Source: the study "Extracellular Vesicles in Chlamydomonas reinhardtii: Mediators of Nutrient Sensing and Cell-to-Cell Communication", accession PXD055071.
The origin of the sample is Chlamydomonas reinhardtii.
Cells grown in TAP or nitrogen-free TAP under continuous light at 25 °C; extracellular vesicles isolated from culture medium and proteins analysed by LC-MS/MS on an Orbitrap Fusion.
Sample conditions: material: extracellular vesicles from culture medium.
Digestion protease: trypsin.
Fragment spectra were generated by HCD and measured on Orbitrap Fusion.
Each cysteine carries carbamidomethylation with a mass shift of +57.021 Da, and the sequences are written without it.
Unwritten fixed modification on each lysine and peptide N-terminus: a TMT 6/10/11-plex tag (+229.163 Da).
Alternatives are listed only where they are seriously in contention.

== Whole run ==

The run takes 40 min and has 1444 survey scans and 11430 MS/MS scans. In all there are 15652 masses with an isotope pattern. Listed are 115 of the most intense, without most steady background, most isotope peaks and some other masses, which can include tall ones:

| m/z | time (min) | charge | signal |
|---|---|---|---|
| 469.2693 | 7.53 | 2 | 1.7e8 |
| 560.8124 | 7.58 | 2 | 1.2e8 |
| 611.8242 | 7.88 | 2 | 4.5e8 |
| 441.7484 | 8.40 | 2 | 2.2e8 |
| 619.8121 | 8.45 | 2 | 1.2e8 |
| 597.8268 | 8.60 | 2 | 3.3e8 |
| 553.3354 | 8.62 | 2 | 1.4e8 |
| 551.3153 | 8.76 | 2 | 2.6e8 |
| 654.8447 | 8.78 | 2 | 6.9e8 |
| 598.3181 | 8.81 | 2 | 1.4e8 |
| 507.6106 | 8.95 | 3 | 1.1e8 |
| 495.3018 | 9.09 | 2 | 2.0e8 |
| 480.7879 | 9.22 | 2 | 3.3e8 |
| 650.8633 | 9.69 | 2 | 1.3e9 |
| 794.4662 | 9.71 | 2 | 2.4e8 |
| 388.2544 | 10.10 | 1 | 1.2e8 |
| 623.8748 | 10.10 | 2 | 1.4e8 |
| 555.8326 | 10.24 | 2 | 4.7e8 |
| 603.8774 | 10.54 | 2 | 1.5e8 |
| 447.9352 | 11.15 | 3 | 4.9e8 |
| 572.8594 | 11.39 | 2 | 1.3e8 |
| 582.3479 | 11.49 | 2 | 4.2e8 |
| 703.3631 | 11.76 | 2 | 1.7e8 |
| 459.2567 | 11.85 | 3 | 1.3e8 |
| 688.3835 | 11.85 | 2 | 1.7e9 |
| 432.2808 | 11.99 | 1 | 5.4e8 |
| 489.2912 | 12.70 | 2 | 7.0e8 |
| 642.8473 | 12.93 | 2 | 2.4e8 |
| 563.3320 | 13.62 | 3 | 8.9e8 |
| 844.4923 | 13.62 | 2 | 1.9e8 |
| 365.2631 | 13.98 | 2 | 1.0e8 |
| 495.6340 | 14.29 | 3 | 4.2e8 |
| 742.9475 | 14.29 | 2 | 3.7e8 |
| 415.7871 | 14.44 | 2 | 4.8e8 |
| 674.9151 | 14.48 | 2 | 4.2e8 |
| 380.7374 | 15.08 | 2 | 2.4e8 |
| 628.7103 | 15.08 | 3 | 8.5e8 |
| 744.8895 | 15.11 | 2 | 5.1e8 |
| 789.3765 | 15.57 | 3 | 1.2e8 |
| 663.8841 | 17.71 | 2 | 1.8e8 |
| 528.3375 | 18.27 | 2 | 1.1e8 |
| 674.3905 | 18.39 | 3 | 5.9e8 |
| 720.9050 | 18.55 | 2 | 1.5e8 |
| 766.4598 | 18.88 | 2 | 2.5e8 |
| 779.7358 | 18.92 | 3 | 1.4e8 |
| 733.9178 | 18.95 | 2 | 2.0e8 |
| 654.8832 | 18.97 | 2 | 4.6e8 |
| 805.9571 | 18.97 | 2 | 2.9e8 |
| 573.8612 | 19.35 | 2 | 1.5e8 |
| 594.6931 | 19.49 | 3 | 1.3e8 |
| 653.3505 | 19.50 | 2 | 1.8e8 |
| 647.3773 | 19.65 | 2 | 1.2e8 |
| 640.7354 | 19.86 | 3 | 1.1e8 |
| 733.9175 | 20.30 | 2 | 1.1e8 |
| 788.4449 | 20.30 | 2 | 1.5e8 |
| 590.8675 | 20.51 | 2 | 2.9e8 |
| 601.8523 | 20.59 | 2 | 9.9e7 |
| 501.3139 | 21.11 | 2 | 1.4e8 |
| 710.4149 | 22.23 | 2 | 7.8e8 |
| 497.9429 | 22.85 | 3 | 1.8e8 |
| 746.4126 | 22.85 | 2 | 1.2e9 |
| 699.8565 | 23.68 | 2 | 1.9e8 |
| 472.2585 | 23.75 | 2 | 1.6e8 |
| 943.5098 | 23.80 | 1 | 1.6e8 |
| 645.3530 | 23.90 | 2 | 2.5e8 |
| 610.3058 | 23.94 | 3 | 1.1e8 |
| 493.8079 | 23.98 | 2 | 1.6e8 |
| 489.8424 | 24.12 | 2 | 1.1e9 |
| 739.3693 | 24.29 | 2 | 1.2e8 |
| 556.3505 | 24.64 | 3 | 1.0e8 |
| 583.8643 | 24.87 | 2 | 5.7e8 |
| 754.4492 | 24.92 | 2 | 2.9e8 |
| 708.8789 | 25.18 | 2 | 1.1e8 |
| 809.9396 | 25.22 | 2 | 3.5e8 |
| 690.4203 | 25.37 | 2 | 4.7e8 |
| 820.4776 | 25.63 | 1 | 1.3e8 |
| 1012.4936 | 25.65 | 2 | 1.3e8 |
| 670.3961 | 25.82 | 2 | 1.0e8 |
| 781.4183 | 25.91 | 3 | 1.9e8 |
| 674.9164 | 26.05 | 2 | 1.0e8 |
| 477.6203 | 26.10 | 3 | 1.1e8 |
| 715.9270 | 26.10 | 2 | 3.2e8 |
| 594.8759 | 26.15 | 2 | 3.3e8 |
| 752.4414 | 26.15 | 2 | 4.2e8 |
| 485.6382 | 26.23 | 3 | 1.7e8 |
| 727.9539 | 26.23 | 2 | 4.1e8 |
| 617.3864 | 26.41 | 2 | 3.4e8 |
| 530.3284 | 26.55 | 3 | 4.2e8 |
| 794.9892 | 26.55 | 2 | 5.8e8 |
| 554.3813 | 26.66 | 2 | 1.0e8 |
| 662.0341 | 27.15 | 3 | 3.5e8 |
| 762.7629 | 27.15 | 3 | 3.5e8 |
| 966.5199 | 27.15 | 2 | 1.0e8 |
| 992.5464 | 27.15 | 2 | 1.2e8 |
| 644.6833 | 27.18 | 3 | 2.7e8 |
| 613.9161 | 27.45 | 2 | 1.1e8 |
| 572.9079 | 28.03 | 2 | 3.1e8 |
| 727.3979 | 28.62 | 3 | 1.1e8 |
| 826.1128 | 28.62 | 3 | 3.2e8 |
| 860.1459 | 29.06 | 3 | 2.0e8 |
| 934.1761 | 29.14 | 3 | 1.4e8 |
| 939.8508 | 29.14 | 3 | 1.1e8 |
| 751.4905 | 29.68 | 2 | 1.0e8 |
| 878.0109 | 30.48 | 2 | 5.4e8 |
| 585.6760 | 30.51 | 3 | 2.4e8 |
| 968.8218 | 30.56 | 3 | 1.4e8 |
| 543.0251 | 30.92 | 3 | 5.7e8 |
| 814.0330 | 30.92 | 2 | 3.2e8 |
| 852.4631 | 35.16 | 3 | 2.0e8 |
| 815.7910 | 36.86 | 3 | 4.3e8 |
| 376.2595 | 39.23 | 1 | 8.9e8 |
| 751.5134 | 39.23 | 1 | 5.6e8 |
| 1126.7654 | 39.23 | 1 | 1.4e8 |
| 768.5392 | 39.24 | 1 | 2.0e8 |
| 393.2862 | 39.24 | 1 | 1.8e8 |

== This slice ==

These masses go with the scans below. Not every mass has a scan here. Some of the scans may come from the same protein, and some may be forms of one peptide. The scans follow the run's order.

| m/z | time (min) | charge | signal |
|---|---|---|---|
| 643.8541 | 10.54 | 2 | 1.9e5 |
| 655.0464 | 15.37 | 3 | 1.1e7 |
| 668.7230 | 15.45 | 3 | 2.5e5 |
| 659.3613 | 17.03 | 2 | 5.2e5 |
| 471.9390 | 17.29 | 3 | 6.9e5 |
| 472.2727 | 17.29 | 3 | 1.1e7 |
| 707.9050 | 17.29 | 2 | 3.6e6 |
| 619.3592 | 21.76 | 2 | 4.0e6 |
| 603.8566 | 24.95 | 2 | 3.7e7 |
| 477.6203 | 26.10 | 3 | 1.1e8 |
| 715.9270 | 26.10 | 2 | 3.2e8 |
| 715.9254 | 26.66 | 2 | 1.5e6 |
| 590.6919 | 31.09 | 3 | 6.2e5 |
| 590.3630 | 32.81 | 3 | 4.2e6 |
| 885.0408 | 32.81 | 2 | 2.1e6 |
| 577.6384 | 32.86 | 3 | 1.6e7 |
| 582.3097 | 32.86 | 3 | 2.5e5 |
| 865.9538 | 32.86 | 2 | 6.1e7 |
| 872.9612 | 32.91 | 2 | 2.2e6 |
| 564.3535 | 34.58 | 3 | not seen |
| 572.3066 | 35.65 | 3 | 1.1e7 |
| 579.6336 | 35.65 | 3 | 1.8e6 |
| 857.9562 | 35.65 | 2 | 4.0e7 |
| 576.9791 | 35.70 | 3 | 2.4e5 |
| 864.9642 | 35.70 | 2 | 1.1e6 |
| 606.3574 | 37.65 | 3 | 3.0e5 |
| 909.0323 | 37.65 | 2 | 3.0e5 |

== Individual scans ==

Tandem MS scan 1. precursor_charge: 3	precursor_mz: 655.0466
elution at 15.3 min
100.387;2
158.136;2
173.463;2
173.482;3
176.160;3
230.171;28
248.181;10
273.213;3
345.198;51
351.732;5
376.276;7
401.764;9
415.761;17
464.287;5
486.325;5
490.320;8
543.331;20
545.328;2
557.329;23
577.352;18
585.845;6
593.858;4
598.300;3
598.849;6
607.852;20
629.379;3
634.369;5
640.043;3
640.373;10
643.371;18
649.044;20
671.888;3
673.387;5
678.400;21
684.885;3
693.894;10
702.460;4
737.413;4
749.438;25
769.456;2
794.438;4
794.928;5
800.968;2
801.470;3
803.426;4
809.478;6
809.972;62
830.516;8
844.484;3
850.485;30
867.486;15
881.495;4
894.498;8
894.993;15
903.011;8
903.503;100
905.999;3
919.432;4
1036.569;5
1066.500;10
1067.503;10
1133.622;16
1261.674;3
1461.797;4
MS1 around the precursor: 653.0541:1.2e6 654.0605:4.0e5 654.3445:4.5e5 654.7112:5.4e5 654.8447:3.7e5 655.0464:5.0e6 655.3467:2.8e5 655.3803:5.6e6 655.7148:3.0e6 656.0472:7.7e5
Peak assignments:
y1 +K 376.276
y2 +N 490.320
y3 +S 577.352
y4 +T 678.400
y5 +A 749.438
y6 +T 850.485
y7 +W 1036.569
y8 +P 1133.622
y9 +Q 1261.674
y10^2+ +K 809.972
b1 +N(deam) 345.198
b2 +K 702.460
b2^2+ 351.732
b3 +Q 830.516
b3^2+ 415.761
b4^2+ +P 464.287
b5^2+ +W 557.329
b6^2+ +T 607.852
b7^2+ +A 643.371
b8^2+ +T 693.894
b9^2+ +S 737.413
b10^2+ +N 794.438
y10-H2O^2+ 800.968
b6-H2O^2+ 598.849
b7-H2O^2+ 634.369
b8-H2O^2+ 684.885
precursor-H2O^3+ 649.044
KQ internal 486.325
KQPW internal 769.456
intact tag 230.171
y10-H2O^2+ M+1 801.470
Top hit: N(deam)KQPWTATSNK
Estimated probability: 99%
Protein: FAS1 domain-containing protein (CHLRE_09g394200v5, A0A2K3DDA0)

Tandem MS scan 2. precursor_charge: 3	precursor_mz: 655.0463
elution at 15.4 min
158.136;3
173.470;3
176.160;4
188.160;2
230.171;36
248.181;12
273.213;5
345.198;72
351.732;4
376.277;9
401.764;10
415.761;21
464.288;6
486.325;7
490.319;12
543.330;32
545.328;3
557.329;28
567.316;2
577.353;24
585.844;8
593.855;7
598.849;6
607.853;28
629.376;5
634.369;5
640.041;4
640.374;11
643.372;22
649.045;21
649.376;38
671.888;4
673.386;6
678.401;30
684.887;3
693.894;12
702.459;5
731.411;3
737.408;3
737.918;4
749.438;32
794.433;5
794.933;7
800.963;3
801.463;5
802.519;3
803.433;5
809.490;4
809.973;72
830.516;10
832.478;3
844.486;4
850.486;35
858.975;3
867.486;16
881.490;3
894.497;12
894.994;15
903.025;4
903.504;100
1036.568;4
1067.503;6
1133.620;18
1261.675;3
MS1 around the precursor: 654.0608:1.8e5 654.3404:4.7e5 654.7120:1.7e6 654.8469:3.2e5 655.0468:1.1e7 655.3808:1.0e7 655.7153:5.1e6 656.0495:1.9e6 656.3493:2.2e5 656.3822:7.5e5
The same precursor as scan 1 and at about the same time. The peaks in common include scan 1's y3, y4, y5, y6, y7, y8, y9 and y10^2+.
Peak assignments:
y1 +K 376.277
y2 +N 490.319
y3 +S 577.353
y4 +T 678.401
y5 +A 749.438
y6 +T 850.486
y7 +W 1036.568
y8 +P 1133.620
y8^2+ 567.316
y9 +Q 1261.675
y10^2+ +K 809.973
b1 +N(deam) 345.198
b2 +K 702.459
b2^2+ 351.732
b3 +Q 830.516
b3^2+ 415.761
b4^2+ +P 464.288
b5^2+ +W 557.329
b6^2+ +T 607.853
b7^2+ +A 643.372
b8^2+ +T 693.894
b9^2+ +S 737.408
b10^2+ +N 794.433
y6-H2O 832.478
y10-H2O^2+ 800.963
y10-NH3^2+ 801.463
b6-H2O^2+ 598.849
b7-H2O^2+ 634.369
b8-H2O^2+ 684.887
a3 802.519
precursor-H2O^3+ 649.045
precursor-NH3^3+ 649.376
KQ internal 486.325
intact tag 230.171
b10^2+ M+1 794.933
Top hit: N(deam)KQPWTATSNK
Estimated probability: 99%
Protein: FAS1 domain-containing protein (CHLRE_09g394200v5, A0A2K3DDA0)

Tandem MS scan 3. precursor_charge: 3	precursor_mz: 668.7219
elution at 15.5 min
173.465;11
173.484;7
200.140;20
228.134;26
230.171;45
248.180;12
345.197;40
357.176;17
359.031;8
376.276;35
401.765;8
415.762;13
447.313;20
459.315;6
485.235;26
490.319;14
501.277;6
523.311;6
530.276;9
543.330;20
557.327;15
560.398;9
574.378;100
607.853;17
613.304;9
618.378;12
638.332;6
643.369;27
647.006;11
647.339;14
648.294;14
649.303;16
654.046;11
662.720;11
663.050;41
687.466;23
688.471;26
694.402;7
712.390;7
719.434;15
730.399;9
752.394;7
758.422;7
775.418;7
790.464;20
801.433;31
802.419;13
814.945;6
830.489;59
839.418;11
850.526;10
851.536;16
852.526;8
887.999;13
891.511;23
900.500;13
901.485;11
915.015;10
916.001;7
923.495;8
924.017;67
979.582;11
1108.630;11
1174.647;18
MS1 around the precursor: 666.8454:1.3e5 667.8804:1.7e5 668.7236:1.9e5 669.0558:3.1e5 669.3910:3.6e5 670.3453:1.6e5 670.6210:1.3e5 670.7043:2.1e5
Peak assignments:
y1 +K 376.276
y2 +N 490.319
y3 +Q 618.378
y5 +AT 790.464
y6 +T 891.511
y8 +PW 1174.647
y10^2+ +KQ 830.489
b1 +N(deam) 345.197
b3^2+ +KQ 415.762
b5^2+ +PW 557.327
b6^2+ +T 607.853
b7^2+ +A 643.369
b10^2+ +TQN 814.945
precursor-H2O^3+ 662.720
precursor-NH3^3+ 663.050
intact tag 230.171
Top hit: N(deam)KQPWTATQNK
Estimated probability: 99%
Protein: a variant or close relative of FAS1 domain-containing protein (CHLRE_09g394200v5, A0A2K3DDA0)

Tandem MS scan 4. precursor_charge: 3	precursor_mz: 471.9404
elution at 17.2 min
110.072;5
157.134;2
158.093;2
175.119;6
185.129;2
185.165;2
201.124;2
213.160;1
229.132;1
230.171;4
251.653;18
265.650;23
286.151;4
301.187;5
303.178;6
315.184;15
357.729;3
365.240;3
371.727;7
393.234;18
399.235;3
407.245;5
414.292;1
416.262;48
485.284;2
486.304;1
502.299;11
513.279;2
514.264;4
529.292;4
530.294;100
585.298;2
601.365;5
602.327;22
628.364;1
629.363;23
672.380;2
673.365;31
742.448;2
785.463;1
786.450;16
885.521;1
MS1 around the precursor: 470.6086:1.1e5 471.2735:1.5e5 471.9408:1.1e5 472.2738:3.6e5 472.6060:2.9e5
Peak assignments:
y1 +R 175.119
y3 +GA 303.178
y4 +L 416.262
y7 +AAN 672.380
y8 +L 785.463
b1 +Y 393.234
b2 +H 530.294
b2^2+ 265.650
b3 +V 629.363
b3^2+ 315.184
b4 +L 742.448
b4^2+ 371.727
b5^2+ +A 407.245
y1-NH3 158.093
y2-NH3 229.132
y3-NH3 286.151
y4-NH3 399.235
y5-NH3 513.279
a1 365.240
a2 502.299
a3 601.365
LA-CO internal 157.134
LA internal 185.129
VL-CO internal 185.165
VL internal 213.160
imm(H) 110.072
intact tag 230.171
Top hit: YHVLAANLGAR
Estimated probability: 90%
Protein: FAS1 domain-containing protein (CHLRE_09g394200v5, A0A2K3DDA0)

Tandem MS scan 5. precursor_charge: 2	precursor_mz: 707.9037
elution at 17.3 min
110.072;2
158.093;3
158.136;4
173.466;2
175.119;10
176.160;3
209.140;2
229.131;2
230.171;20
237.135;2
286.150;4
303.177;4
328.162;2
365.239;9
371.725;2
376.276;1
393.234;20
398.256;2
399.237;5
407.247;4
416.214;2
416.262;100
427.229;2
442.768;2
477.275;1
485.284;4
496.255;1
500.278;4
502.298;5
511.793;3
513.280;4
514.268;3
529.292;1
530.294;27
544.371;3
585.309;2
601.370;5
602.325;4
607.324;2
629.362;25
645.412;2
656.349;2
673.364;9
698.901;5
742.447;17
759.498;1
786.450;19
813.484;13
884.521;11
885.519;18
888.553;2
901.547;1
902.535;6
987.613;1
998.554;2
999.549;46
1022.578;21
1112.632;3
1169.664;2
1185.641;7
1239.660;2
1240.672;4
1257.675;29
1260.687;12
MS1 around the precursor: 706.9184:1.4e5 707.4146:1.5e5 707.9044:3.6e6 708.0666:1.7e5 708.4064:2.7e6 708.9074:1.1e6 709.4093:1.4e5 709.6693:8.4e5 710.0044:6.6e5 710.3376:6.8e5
Compared with scan 4, this peptide measures about 0.99 Da heavier. Recurring here: that scan's b1, b2, b3, b4, b5^2+, y1, y3 and y4. Shifted by that mass: scan 4's y7 to 673.364, y8 to 786.450.
Peak assignments:
y1 +R 175.119
y3 +GA 303.177
y4 +L 416.262
y6 +AN(deam) 602.325
y7 +A 673.364
y8 +L 786.450
y9 +V 885.519
y10 +H 1022.578
y10^2+ 511.793
b1 +Y 393.234
b2 +H 530.294
b3 +V 629.362
b4 +L 742.447
b5 +A 813.484
b5^2+ 407.247
b6 +A 884.521
b6^2+ 442.768
b7 +N(deam) 999.549
b7^2+ 500.278
b8 +L 1112.632
b9 +G 1169.664
y1-NH3 158.093
y2-NH3 229.131
y3-NH3 286.150
y4-NH3 399.237
y5-NH3 514.268
a1 365.239
a2 502.298
a3 601.370
precursor-H2O^2+ 698.901
HV-CO internal 209.140
HV internal 237.135
imm(H) 110.072
intact tag 230.171
Top hit: YHVLAAN(deam)LGAR
Estimated probability: 99%
Protein: FAS1 domain-containing protein (CHLRE_09g394200v5, A0A2K3DDA0)

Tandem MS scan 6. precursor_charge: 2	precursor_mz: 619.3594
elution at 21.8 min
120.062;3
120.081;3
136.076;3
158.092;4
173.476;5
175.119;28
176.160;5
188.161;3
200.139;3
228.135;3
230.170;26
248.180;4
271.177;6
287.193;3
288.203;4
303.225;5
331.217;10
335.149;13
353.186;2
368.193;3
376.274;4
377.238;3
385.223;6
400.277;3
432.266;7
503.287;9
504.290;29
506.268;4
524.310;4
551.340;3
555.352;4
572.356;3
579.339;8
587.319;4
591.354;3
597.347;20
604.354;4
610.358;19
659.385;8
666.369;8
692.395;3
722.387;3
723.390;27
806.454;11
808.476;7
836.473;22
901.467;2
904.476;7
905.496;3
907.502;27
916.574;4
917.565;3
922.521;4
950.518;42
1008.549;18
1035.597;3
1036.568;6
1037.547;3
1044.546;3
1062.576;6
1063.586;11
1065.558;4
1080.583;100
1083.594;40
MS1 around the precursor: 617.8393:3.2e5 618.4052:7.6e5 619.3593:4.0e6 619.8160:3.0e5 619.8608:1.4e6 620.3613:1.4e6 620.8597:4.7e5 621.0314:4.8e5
Peak assignments:
y1 +R 175.119
y2 +I 288.203
y5 +GLN 572.356
y6 +S 659.385
y7 +F 806.454
y8 +T 907.502
b1 +T 331.217
b2 +T 432.266
b3 +F 579.339
b4 +S 666.369
b5 +G 723.390
b6 +L 836.473
b7 +N 950.518
y1-NH3 158.092
y2-NH3 271.177
y3-NH3 385.223
a1 303.225
a3 551.340
a6 808.476
a7 922.521
precursor-H2O^2+ 610.358
LN-CO internal 200.139
LN internal 228.135
imm(F) 120.081
intact tag 230.170
Top hit: TTFSGLNIR
Estimated probability: 99%
Protein: FAS1 domain-containing protein (CHLRE_09g394200v5, A0A2K3DDA0)

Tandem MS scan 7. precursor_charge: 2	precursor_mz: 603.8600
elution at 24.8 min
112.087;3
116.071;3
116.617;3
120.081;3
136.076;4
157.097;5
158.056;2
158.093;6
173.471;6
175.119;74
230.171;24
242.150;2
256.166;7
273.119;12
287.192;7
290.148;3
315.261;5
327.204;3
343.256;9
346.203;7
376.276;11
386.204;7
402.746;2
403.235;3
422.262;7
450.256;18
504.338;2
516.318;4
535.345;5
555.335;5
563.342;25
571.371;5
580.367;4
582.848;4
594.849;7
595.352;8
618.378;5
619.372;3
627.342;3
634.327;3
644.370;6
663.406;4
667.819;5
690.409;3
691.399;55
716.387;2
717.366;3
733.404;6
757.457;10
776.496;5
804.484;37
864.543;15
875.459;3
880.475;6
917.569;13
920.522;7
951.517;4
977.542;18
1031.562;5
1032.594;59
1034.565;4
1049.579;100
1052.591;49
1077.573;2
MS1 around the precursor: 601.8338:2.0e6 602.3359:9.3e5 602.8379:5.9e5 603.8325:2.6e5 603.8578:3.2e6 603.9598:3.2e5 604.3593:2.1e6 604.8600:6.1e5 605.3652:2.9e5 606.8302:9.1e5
Peak assignments:
y1 +R 175.119
y2 +D 290.148
y3 +L 403.235
y4 +L 516.318
y5 +Q 644.370
y6 +I 757.457
y7 +Y 920.522
b1 +G 287.192
b2 +Y 450.256
b3 +I 563.342
b4 +Q 691.399
b5 +L 804.484
b6 +L 917.569
b7 +D 1032.594
y1-NH3 158.093
y2-NH3 273.119
y3-NH3 386.204
y5-NH3 627.342
a2 422.262
a3 535.345
a4 663.406
precursor-H2O^2+ 594.849
IQ internal 242.150
imm(R-NH3) 112.087
imm(Y) 136.076
intact tag 230.171
precursor-H2O^2+ M+1 595.352
Top hit: GYIQLLDR
Estimated probability: 90%
Protein: a variant or close relative of FAS1 domain-containing protein (CHLRE_09g394200v5, A0A2K3DDA0)

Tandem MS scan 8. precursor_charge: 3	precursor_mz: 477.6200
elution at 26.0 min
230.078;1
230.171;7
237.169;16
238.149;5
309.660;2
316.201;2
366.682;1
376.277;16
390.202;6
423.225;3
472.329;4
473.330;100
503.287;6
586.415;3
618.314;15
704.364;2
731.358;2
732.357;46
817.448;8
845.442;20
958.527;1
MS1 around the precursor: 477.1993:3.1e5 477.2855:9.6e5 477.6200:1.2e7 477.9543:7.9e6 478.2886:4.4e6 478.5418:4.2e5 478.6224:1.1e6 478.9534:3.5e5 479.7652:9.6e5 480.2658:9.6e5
Peak assignments:
y1 +K 376.277
y2 +P 473.330
y2^2+ 237.169
y3 +L 586.415
b1 +C 390.202
b2 +I 503.287
b3 +D 618.314
b4 +N 732.357
b5 +L 845.442
b6 +L 958.527
a4 704.364
a5 817.448
DN internal 230.078
intact tag 230.171
Top hit: CIDNLLPK
Estimated probability: 99%
Protein: FAS1 domain-containing protein (CHLRE_09g394200v5, A0A2K3DDA0)

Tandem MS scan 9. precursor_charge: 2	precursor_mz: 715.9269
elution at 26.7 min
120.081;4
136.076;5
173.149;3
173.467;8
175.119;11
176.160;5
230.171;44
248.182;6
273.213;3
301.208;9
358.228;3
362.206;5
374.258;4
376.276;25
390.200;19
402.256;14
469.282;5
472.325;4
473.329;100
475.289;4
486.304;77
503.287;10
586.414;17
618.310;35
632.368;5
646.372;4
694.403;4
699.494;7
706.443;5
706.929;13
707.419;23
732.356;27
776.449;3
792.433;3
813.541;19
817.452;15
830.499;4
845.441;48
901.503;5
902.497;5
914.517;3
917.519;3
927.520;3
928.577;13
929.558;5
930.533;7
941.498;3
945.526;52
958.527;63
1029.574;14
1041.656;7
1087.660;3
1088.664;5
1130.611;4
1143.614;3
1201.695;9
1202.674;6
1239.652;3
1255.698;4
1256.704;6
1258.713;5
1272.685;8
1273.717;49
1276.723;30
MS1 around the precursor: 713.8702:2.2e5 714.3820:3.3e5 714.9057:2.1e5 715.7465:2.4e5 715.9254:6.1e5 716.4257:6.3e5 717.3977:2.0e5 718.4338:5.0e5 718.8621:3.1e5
Same neutral mass as scan 8, in a different charge state. The peaks in common include that scan's b2, b3, b4, b5, b6, y1, y2 and y3.
Peak assignments:
y1 +K 376.276
y2 +P 473.329
y3 +L 586.414
y4 +L 699.494
y5 +N 813.541
y6 +D 928.577
y7 +I 1041.656
b1 +C 390.200
b2 +I 503.287
b3 +D 618.310
b4 +N 732.356
b5 +L 845.441
b6 +L 958.527
b6-NH3 941.498
a1 362.206
a2 475.289
a6 930.533
precursor-H2O^2+ 706.929
precursor-NH3^2+ 707.419
intact tag 230.171
Top hit: CIDNLLPK
Estimated probability: 99%
Protein: FAS1 domain-containing protein (CHLRE_09g394200v5, A0A2K3DDA0)
Probably mixed in: ATPFALDPTIR [z=2] - y1 175.119, b2 402.256, y4 486.304, b6 830.499, b7 945.526, y9 1029.574, b10 1256.704

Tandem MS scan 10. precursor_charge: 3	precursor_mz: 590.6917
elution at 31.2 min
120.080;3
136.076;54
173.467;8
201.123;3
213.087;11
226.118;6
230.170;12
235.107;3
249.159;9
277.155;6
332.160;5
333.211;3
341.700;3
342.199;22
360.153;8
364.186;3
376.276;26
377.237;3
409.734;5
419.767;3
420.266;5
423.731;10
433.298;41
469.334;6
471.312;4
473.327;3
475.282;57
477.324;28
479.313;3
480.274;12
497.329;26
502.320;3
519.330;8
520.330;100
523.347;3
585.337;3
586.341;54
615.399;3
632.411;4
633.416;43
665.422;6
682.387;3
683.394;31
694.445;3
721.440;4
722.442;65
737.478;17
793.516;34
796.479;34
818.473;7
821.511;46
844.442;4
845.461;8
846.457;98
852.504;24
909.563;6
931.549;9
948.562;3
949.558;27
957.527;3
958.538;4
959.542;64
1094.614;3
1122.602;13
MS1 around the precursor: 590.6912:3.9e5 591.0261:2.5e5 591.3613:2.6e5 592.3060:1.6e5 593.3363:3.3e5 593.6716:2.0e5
Peak assignments:
y1 +K 376.276
y2 +T 477.324
y4 +FL 737.478
y5 +N(deam) 852.504
y6 +P 949.558
y6^2+ 475.282
b3 +GPI 497.329
b5 +PA 665.422
b6 +G 722.442
b7 +V 821.511
y6-H2O 931.549
a3 469.334
a6 694.445
a7 793.516
PAG internal 226.118
PN(deam)F internal 360.153
imm(F) 120.080
intact tag 230.170
Top hit: GPIPAGVPN(deam)FLTK
Estimated probability: 99%
Protein: a variant or close relative of FAS1 domain-containing protein (CHLRE_09g394200v5, A0A2K3DDA0)

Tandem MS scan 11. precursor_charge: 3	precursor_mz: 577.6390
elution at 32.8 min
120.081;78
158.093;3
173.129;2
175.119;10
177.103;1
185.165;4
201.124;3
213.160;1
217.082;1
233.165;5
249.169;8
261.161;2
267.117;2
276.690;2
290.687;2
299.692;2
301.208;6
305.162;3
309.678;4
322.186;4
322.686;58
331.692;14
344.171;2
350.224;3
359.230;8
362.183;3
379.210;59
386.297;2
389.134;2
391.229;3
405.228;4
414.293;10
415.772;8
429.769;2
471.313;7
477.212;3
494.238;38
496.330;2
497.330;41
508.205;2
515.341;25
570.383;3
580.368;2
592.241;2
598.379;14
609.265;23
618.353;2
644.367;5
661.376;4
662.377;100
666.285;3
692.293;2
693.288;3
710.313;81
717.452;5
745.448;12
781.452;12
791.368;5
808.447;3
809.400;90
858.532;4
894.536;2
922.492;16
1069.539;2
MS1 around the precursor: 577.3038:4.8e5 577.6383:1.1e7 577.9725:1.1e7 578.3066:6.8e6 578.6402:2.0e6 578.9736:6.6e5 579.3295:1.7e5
Peak assignments:
y1 +R 175.119
y2 +F 322.186
y3 +G 379.210
y4 +D 494.238
y5 +D 609.265
y6 +T 710.313
y9 +FLV 1069.539
b1 +A 301.208
b2 +L 414.293
b3 +T 515.341
b4 +M(ox) 662.377
y1-NH3 158.093
y2-NH3 305.162
y3-NH3 362.183
y4-NH3 477.212
y5-NH3 592.241
y6-NH3 693.288
y7-H2O 791.368
b3-H2O 497.330
b4-CH4SO 598.379
b4-H2O 644.367
b5-CH4SO 745.448
b6-CH4SO 858.532
a2 386.297
VT-CO internal 173.129
LV-CO internal 185.165
VT internal 201.124
LV internal 213.160
TD internal 217.082
FL-CO internal 233.165
FL internal 261.161
TDDG internal 389.134
imm(F) 120.081
Top hit: ALTM(ox)FLVTDDGFR
Estimated probability: 99%
Protein: FAS1 domain-containing protein (CHLRE_09g394200v5, A0A2K3DDA0)

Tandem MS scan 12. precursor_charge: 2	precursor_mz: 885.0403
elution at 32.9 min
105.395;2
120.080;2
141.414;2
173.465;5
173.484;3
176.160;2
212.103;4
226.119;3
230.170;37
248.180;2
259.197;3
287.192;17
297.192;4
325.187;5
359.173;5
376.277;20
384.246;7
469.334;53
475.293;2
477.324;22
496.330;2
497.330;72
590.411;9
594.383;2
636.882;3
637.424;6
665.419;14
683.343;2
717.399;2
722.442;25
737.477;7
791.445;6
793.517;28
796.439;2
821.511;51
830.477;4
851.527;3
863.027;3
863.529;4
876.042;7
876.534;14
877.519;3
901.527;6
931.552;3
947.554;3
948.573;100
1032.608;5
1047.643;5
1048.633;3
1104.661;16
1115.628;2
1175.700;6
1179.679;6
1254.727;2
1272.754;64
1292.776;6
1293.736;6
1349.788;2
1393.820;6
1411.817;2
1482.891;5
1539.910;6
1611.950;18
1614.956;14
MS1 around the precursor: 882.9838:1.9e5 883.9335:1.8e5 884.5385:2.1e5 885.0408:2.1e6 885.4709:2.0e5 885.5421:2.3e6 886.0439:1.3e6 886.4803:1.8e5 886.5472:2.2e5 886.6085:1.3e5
Relative to scan 10, this peptide measures about 0.99 Da lighter. Shared peaks include that scan's b3, b5, b6, b7, y1, y2 and y4. Shifted by that mass: scan 10's y5 to 851.527, y6 to 948.573.
Peak assignments:
y1 +K 376.277
y2 +T 477.324
y3 +L 590.411
y4 +F 737.477
y5 +N 851.527
y6 +P 948.573
y7 +V 1047.643
y8 +G 1104.661
y9 +A 1175.700
y10 +P 1272.754
y10^2+ 636.882
y12 +PI 1482.891
b1 +G 287.192
b2 +P 384.246
b3 +I 497.330
b4 +P 594.383
b5 +A 665.419
b6 +G 722.442
b7 +V 821.511
b9 +PN 1032.608
b10 +F 1179.679
b12 +LT 1393.820
y6-NH3 931.552
a1 259.197
a3 469.334
a5 637.424
a7 793.517
precursor-H2O^2+ 876.042
precursor-NH3^2+ 876.534
PN internal 212.103
PAG internal 226.119
PAGV internal 325.187
PNF internal 359.173
imm(F) 120.080
intact tag 230.170
Top hit: GPIPAGVPNFLTK
Estimated probability: 99%
Protein: a variant or close relative of FAS1 domain-containing protein (CHLRE_09g394200v5, A0A2K3DDA0)

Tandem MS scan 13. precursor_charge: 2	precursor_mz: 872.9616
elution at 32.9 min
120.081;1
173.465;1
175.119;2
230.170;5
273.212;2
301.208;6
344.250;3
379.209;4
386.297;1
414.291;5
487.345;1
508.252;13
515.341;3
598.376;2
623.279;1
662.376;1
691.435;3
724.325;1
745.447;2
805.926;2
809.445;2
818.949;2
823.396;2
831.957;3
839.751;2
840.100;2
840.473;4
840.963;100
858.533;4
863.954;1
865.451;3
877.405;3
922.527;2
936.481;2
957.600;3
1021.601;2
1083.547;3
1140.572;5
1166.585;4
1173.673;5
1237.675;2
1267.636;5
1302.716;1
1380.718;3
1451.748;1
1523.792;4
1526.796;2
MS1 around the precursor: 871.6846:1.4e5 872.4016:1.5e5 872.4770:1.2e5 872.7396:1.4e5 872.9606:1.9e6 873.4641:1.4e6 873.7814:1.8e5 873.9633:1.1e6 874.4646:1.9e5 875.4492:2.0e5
Peak assignments:
y1 +R 175.119
y3 +GF 379.209
y4 +E 508.252
y5 +D 623.279
y6 +T 724.325
y7 +V 823.396
y8 +L 936.481
y9 +F 1083.547
b1 +A 301.208
b2 +L 414.291
b3 +T 515.341
b4 +M(ox) 662.376
b5 +F 809.445
b6 +L 922.527
b7 +V 1021.601
b9 +TD 1237.675
y10-CH4SO 1166.585
y11-CH4SO 1267.636
y12-CH4SO 1380.718
b4-CH4SO 598.376
b5-CH4SO 745.447
b6-CH4SO 858.533
b7-CH4SO 957.600
b9-CH4SO 1173.673
b10-CH4SO 1302.716
a1 273.212
a2 386.297
a3 487.345
precursor-CH4SO^2+ 840.963
precursor-H2O^2+ 863.954
imm(F) 120.081
intact tag 230.170
Top hit: ALTM(ox)FLVTDEGFR
Estimated probability: 99%
Protein: a variant or close relative of FAS1 domain-containing protein (CHLRE_09g394200v5, A0A2K3DDA0)

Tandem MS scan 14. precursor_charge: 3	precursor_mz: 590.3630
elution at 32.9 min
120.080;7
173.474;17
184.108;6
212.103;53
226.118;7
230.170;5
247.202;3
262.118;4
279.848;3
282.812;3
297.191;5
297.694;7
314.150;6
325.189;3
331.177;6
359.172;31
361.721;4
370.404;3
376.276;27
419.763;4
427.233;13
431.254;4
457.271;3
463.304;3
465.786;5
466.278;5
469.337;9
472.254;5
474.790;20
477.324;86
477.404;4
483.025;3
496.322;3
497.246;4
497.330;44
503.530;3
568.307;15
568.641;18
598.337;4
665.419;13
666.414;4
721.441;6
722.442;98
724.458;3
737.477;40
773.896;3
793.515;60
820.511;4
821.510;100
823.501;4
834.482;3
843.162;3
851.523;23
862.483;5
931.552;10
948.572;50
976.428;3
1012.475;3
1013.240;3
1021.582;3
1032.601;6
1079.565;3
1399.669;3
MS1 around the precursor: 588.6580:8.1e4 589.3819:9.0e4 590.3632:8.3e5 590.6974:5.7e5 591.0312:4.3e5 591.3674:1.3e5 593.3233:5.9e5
Same neutral mass as scan 12, at another charge and at about the same time. Recurring here: that scan's b6, b7, b9, y1, y2, y4, y5 and y6.
Peak assignments:
y1 +K 376.276
y2 +T 477.324
y4 +FL 737.477
y5 +N 851.523
y6 +P 948.572
y6^2+ 474.790
b3 +GPI 497.330
b5 +PA 665.419
b6 +G 722.442
b7 +V 821.510
b9 +PN 1032.601
y6-NH3 931.552
y6-H2O^2+ 465.786
y6-NH3^2+ 466.278
a3 469.337
a7 793.515
PN-CO internal 184.108
PN internal 212.103
PAG internal 226.118
NF internal 262.118
PAGV internal 325.189
PNF internal 359.172
PNFL internal 472.254
imm(F) 120.080
intact tag 230.170
Top hit: GPIPAGVPNFLTK
Estimated probability: 99%
Protein: a variant or close relative of FAS1 domain-containing protein (CHLRE_09g394200v5, A0A2K3DDA0)

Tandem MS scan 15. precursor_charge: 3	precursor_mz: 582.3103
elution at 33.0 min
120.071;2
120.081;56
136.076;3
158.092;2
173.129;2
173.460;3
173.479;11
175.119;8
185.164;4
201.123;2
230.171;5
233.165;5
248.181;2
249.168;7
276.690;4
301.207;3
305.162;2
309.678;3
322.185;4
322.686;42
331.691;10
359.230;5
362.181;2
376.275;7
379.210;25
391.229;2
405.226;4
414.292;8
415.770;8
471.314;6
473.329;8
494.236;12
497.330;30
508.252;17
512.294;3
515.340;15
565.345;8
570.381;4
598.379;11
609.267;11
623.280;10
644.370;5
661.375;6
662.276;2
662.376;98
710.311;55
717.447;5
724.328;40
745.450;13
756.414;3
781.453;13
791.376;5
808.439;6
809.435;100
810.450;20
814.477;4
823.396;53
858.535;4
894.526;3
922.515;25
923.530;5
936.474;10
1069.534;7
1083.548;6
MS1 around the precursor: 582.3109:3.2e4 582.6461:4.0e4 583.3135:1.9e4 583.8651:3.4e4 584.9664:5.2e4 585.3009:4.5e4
The same neutral mass as scan 13, in a different charge state and at about the same time. Recurring here: that scan's y1, y3, y4, y5, y6, y7, y8 and y9.
Peak assignments:
y1 +R 175.119
y2 +F 322.185
y3 +G 379.210
y4 +E 508.252
y5 +D 623.280
y6 +T 724.328
y7 +V 823.396
y8 +L 936.474
y9 +F 1083.548
b1 +A 301.207
b2 +L 414.292
b3 +T 515.340
b4 +M(ox) 662.376
y1-NH3 158.092
y2-NH3 305.162
y3-NH3 362.181
b3-H2O 497.330
b4-CH4SO 598.379
b4-H2O 644.370
b5-CH4SO 745.450
b6-CH4SO 858.535
VT-CO internal 173.129
VT internal 201.123
imm(F) 120.081
intact tag 230.171
Top hit: ALTM(ox)FLVTDEGFR
Estimated probability: 99%
Protein: a variant or close relative of FAS1 domain-containing protein (CHLRE_09g394200v5, A0A2K3DDA0)

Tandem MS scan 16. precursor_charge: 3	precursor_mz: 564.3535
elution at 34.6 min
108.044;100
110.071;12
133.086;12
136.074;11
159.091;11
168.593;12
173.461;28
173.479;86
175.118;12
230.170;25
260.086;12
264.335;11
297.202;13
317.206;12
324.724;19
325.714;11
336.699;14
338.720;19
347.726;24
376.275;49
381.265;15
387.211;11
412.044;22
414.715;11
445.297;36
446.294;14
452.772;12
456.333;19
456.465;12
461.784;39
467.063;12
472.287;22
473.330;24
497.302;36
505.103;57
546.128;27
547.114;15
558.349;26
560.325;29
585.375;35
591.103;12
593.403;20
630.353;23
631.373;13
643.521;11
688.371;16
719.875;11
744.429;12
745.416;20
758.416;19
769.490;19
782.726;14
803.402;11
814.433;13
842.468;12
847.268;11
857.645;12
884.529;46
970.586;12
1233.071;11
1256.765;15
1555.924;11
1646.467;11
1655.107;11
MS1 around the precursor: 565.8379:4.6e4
Peak assignments:
y1 +R 175.118
y4 +VPT 472.287
y5 +L 585.375
y7 +AL 769.490
y8 +N(deam) 884.529
b2 +IL 456.333
b3 +H 593.403
b3^2+ 297.202
b4^2+ +T 347.726
b6^2+ +IN(deam) 461.784
b7^2+ +A 497.302
b4-H2O^2+ 338.720
b6-H2O^2+ 452.772
precursor-H2O^3+ 558.349
imm(H) 110.071
intact tag 230.170
Top hit: ILHTIN(deam)ALLVPTR
Estimated probability: 99%
Protein: a variant or close relative of FAS1 domain-containing protein (CHLRE_09g394200v5, A0A2K3DDA0)

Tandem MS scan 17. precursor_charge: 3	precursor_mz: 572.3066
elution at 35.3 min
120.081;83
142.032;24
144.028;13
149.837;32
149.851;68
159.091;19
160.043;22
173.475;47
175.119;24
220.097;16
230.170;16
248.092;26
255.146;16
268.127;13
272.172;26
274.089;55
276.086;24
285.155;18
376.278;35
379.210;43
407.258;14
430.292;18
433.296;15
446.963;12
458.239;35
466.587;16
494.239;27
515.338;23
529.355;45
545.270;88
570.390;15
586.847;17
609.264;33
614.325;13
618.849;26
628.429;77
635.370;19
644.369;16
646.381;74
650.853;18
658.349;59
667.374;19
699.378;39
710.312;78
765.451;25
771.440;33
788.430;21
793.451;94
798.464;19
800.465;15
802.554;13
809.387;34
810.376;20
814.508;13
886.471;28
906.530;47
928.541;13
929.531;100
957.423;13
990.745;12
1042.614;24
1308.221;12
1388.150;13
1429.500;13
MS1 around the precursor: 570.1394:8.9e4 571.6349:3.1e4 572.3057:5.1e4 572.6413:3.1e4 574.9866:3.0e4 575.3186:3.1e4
Compared with scan 11, the neutral mass is about 16.00 Da lighter. The peaks in common include scan 11's b3, y1, y3, y4, y5 and y6. Moved by the same mass: that scan's b4 to 646.381.
Peak assignments:
y1 +R 175.119
y3 +GF 379.210
y4 +D 494.239
y5 +D 609.264
y6 +T 710.312
y7 +V 809.387
b3 +ALT 515.338
b4 +M 646.381
b5 +F 793.451
b6 +L 906.530
a5 765.451
imm(F) 120.081
intact tag 230.170
Top hit: ALTMFLVTDDGFR
Estimated probability: 99%
Protein: FAS1 domain-containing protein (CHLRE_09g394200v5, A0A2K3DDA0)

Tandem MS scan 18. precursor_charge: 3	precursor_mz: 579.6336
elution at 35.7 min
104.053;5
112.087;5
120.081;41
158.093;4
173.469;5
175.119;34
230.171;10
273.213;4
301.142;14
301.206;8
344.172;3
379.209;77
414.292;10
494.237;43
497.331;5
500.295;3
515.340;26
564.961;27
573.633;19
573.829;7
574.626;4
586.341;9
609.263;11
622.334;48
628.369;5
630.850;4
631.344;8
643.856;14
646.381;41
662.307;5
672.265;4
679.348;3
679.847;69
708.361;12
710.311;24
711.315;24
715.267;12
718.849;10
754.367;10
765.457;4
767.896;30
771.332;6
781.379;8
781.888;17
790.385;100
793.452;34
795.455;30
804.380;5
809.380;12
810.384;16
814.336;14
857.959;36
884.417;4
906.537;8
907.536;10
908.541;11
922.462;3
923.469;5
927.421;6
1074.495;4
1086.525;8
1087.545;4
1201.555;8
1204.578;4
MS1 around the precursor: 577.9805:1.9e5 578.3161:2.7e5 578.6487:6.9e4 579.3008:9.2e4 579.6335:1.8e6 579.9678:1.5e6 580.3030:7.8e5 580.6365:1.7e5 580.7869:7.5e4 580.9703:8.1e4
Peak assignments: no assignments
Top hit: unidentified

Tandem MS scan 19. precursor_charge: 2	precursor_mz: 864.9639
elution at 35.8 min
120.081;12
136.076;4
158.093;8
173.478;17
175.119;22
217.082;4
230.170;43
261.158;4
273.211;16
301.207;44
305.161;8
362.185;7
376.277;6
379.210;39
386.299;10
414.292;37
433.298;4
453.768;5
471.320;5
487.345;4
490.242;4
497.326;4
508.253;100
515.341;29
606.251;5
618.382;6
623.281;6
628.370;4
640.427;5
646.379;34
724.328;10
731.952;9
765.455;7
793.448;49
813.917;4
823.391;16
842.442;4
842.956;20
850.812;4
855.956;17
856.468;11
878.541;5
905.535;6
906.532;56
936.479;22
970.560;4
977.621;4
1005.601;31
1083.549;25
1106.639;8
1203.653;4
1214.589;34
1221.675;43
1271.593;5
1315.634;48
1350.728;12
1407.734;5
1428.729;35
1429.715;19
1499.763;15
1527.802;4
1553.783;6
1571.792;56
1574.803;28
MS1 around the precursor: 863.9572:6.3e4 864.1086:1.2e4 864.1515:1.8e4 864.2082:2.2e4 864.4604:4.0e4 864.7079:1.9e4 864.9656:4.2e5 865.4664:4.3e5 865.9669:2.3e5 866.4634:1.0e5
Relative to scan 13, the neutral mass is about 16.00 Da lighter. Recurring here: scan 13's y1, y3, y4, y5, y6, y7, y8 and y9. Moved by the same mass: scan 13's b4 to 646.379, b5 to 793.448, b6 to 906.532, b7 to 1005.601, b9 to 1221.675.
Peak assignments:
y1 +R 175.119
y3 +GF 379.210
y4 +E 508.253
y5 +D 623.281
y6 +T 724.328
y7 +V 823.391
y8 +L 936.479
y9 +F 1083.549
y10 +M 1214.589
y11 +T 1315.634
y12 +L 1428.729
b1 +A 301.207
b2 +L 414.292
b3 +T 515.341
b4 +M 646.379
b5 +F 793.448
b6 +L 906.532
b7 +V 1005.601
b8 +T 1106.639
b9 +D 1221.675
b10 +E 1350.728
b11 +G 1407.734
y1-NH3 158.093
y2-NH3 305.161
y3-NH3 362.185
y4-H2O 490.242
y5-NH3 606.251
b3-H2O 497.326
b4-H2O 628.370
b9-H2O 1203.653
a1 273.211
a2 386.299
a3 487.345
a4 618.382
a5 765.455
a6 878.541
precursor-H2O^2+ 855.956
TD internal 217.082
FL internal 261.158
imm(F) 120.081
intact tag 230.170
Top hit: ALTMFLVTDEGFR
Estimated probability: 99%
Protein: a variant or close relative of FAS1 domain-containing protein (CHLRE_09g394200v5, A0A2K3DDA0)

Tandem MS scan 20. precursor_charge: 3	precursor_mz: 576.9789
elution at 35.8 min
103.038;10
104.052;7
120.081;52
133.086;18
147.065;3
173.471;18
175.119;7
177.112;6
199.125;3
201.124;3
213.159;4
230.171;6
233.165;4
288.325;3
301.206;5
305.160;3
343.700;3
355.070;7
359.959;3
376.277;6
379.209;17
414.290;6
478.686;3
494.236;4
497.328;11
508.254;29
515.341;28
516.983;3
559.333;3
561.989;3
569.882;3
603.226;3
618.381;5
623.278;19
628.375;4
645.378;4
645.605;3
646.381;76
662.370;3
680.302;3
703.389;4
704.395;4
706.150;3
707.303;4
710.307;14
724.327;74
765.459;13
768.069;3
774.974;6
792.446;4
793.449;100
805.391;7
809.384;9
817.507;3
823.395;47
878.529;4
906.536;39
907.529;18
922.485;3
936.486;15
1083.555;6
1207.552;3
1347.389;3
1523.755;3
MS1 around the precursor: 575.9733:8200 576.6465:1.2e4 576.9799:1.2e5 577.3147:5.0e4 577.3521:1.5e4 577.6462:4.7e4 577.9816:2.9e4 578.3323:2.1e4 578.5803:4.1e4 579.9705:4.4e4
Same neutral mass as scan 19, in a different charge state and at about the same time. The peaks in common include that scan's y1, y3, y4, y5, y6, y7, y8 and y9.
Peak assignments:
y1 +R 175.119
y3 +GF 379.209
y4 +E 508.254
y5 +D 623.278
y6 +T 724.327
y7 +V 823.395
y8 +L 936.486
y9 +F 1083.555
b1 +A 301.206
b2 +L 414.290
b3 +T 515.341
b4 +M 646.381
b5 +F 793.449
b6 +L 906.536
y2-NH3 305.160
y6-NH3 707.303
y7-H2O 805.391
b3-H2O 497.328
b4-H2O 628.375
a5 765.459
VT internal 201.124
LV internal 213.159
imm(M) 104.052
imm(F) 120.081
intact tag 230.171
Top hit: ALTMFLVTDEGFR
Estimated probability: 99%
Protein: a variant or close relative of FAS1 domain-containing protein (CHLRE_09g394200v5, A0A2K3DDA0)

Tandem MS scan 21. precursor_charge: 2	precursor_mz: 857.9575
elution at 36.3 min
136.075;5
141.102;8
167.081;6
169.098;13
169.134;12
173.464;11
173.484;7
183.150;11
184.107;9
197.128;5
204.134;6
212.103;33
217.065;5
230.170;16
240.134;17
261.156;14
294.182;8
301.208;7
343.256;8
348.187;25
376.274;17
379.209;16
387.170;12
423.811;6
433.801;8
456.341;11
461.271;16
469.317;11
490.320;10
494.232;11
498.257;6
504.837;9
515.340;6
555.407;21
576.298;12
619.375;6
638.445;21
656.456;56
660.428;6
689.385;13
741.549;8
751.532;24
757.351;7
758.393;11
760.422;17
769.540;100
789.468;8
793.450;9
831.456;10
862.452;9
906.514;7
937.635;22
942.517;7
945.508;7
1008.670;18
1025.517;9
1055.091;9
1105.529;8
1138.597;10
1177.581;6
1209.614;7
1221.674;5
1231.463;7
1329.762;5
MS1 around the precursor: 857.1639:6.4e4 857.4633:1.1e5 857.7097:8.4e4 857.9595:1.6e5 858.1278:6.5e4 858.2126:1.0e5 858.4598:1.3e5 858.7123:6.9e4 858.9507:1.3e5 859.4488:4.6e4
Same neutral mass as scan 17, in a different charge state. Shared peaks include scan 17's b3, b5, y3 and y4.
Peak assignments:
y3 +GFR 379.209
y4 +D 494.232
b1 +A 301.208
b3 +LT 515.340
b5 +MF 793.450
b9 1221.674
intact tag 230.170
Top hit: ALTMFLVTDDGFR
Estimated probability: 90%
Protein: FAS1 domain-containing protein (CHLRE_09g394200v5, A0A2K3DDA0)

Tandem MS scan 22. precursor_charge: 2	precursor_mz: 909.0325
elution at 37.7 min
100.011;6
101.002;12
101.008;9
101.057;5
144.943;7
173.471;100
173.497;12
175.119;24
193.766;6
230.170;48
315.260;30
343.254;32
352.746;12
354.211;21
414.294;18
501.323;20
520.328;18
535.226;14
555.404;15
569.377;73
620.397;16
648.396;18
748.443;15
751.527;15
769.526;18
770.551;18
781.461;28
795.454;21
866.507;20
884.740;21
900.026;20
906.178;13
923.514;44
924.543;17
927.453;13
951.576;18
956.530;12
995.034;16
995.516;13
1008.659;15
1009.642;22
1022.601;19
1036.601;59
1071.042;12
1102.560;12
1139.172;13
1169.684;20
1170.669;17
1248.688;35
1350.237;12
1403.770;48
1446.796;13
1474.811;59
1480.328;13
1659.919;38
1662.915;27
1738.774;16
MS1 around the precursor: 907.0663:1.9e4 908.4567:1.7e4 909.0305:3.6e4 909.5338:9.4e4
Peak assignments:
y1 +R 175.119
y5 569.377
y7 +PD 781.461
y9 +GI 951.576
y10 +A 1022.601
y11 +F 1169.684
y13 +SF 1403.770
y14 +A 1474.811
b1 +I 343.254
b2 +A 414.294
b3 +S 501.323
b4 +F 648.396
b5 +F 795.454
b6 +A 866.507
b7 +G 923.514
b8 +I 1036.601
b10 +PD 1248.688
b12 +VV 1446.796
y3-NH3 354.211
a1 315.260
a4 620.397
precursor-H2O^2+ 900.026
intact tag 230.170
Top hit: IASFFAGIPDVVPVR
Estimated probability: 99%
Protein: acetyl-CoA C-acyltransferase (CHLRE_17g723650v5, A8J6J6)

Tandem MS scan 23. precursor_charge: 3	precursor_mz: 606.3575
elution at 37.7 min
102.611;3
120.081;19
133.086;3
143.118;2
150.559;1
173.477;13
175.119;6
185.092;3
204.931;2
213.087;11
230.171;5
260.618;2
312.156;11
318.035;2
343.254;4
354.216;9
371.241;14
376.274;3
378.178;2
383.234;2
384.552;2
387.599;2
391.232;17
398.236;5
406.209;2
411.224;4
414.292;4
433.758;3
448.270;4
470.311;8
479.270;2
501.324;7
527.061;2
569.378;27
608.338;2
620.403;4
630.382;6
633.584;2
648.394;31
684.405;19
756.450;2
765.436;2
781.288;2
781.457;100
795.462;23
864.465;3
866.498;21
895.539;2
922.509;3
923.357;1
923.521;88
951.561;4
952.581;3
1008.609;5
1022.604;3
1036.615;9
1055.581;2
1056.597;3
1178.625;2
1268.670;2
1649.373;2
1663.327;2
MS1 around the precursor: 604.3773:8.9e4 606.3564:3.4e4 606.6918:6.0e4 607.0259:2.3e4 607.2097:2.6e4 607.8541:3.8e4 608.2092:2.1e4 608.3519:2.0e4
Same neutral mass as scan 22, at another charge and at about the same time. Shared peaks include scan 22's b5, b6, b7, y1, y5, y7, y9 and y10.
Peak assignments:
y1 +R 175.119
y3 +PV 371.241
y4 +V 470.311
y5 +V 569.378
y6 +D 684.405
y7 +P 781.457
y7^2+ 391.232
y9 +GI 951.561
y10 +A 1022.604
b1 +I 343.254
b2 +A 414.292
b3 +S 501.324
b4 +F 648.394
b5 +F 795.462
b6 +A 866.498
b7 +G 923.521
y3-NH3 354.216
b4-H2O 630.382
PD-CO internal 185.092
PD internal 213.087
PDV internal 312.156
PDVV internal 411.224
imm(F) 120.081
intact tag 230.171
Top hit: IASFFAGIPDVVPVR
Estimated probability: 99%
Protein: acetyl-CoA C-acyltransferase (CHLRE_17g723650v5, A8J6J6)

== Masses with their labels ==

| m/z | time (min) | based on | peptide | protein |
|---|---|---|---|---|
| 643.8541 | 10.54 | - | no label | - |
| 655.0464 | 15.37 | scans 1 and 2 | N(deam)KQPWTATSNK | FAS1 domain-containing protein (A0A2K3DDA0) |
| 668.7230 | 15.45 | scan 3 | N(deam)KQPWTATQNK | a variant or close relative of FAS1 domain-containing protein (A0A2K3DDA0) |
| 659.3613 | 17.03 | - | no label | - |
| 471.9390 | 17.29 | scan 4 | YHVLAANLGAR | FAS1 domain-containing protein (A0A2K3DDA0) |
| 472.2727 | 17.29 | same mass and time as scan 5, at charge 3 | YHVLAAN(deam)LGAR | FAS1 domain-containing protein (A0A2K3DDA0) |
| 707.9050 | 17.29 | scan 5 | YHVLAAN(deam)LGAR | FAS1 domain-containing protein (A0A2K3DDA0) |
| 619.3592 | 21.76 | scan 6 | TTFSGLNIR | FAS1 domain-containing protein (A0A2K3DDA0) |
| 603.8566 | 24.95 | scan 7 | GYIQLLDR | a variant or close relative of FAS1 domain-containing protein (A0A2K3DDA0) |
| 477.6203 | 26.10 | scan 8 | CIDNLLPK | FAS1 domain-containing protein (A0A2K3DDA0) |
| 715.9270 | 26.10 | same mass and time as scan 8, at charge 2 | CIDNLLPK | FAS1 domain-containing protein (A0A2K3DDA0) |
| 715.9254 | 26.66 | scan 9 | CIDNLLPK | FAS1 domain-containing protein (A0A2K3DDA0) |
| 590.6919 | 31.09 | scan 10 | GPIPAGVPN(deam)FLTK | a variant or close relative of FAS1 domain-containing protein (A0A2K3DDA0) |
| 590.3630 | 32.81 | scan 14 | GPIPAGVPNFLTK | a variant or close relative of FAS1 domain-containing protein (A0A2K3DDA0) |
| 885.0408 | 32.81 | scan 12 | GPIPAGVPNFLTK | a variant or close relative of FAS1 domain-containing protein (A0A2K3DDA0) |
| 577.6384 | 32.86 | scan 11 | ALTM(ox)FLVTDDGFR | FAS1 domain-containing protein (A0A2K3DDA0) |
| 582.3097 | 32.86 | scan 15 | ALTM(ox)FLVTDEGFR | a variant or close relative of FAS1 domain-containing protein (A0A2K3DDA0) |
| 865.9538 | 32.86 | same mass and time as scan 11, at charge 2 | ALTM(ox)FLVTDDGFR | FAS1 domain-containing protein (A0A2K3DDA0) |
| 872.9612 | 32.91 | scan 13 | ALTM(ox)FLVTDEGFR | a variant or close relative of FAS1 domain-containing protein (A0A2K3DDA0) |
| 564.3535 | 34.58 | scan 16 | ILHTIN(deam)ALLVPTR | a variant or close relative of FAS1 domain-containing protein (A0A2K3DDA0) |
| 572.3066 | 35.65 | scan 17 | ALTMFLVTDDGFR | FAS1 domain-containing protein (A0A2K3DDA0) |
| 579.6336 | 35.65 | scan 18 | no label | - |
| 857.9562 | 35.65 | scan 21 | ALTMFLVTDDGFR | FAS1 domain-containing protein (A0A2K3DDA0) |
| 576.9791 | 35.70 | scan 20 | ALTMFLVTDEGFR | a variant or close relative of FAS1 domain-containing protein (A0A2K3DDA0) |
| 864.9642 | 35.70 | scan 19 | ALTMFLVTDEGFR | a variant or close relative of FAS1 domain-containing protein (A0A2K3DDA0) |
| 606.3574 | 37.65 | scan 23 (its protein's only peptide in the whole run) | IASFFAGIPDVVPVR | acetyl-CoA C-acyltransferase (A8J6J6) (rests on one peptide) |
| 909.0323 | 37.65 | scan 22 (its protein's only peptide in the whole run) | IASFFAGIPDVVPVR | acetyl-CoA C-acyltransferase (A8J6J6) (rests on one peptide) |

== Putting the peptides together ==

- Scans 1, 2, 3, 4, 5, 6, 7, 8, 9, 10, 11, 12, 13, 14, 15, 16, 17, 19, 20 and 21: 10 peptides of FAS1 domain-containing protein (CHLRE_09g394200v5, A0A2K3DDA0) or of its close relatives.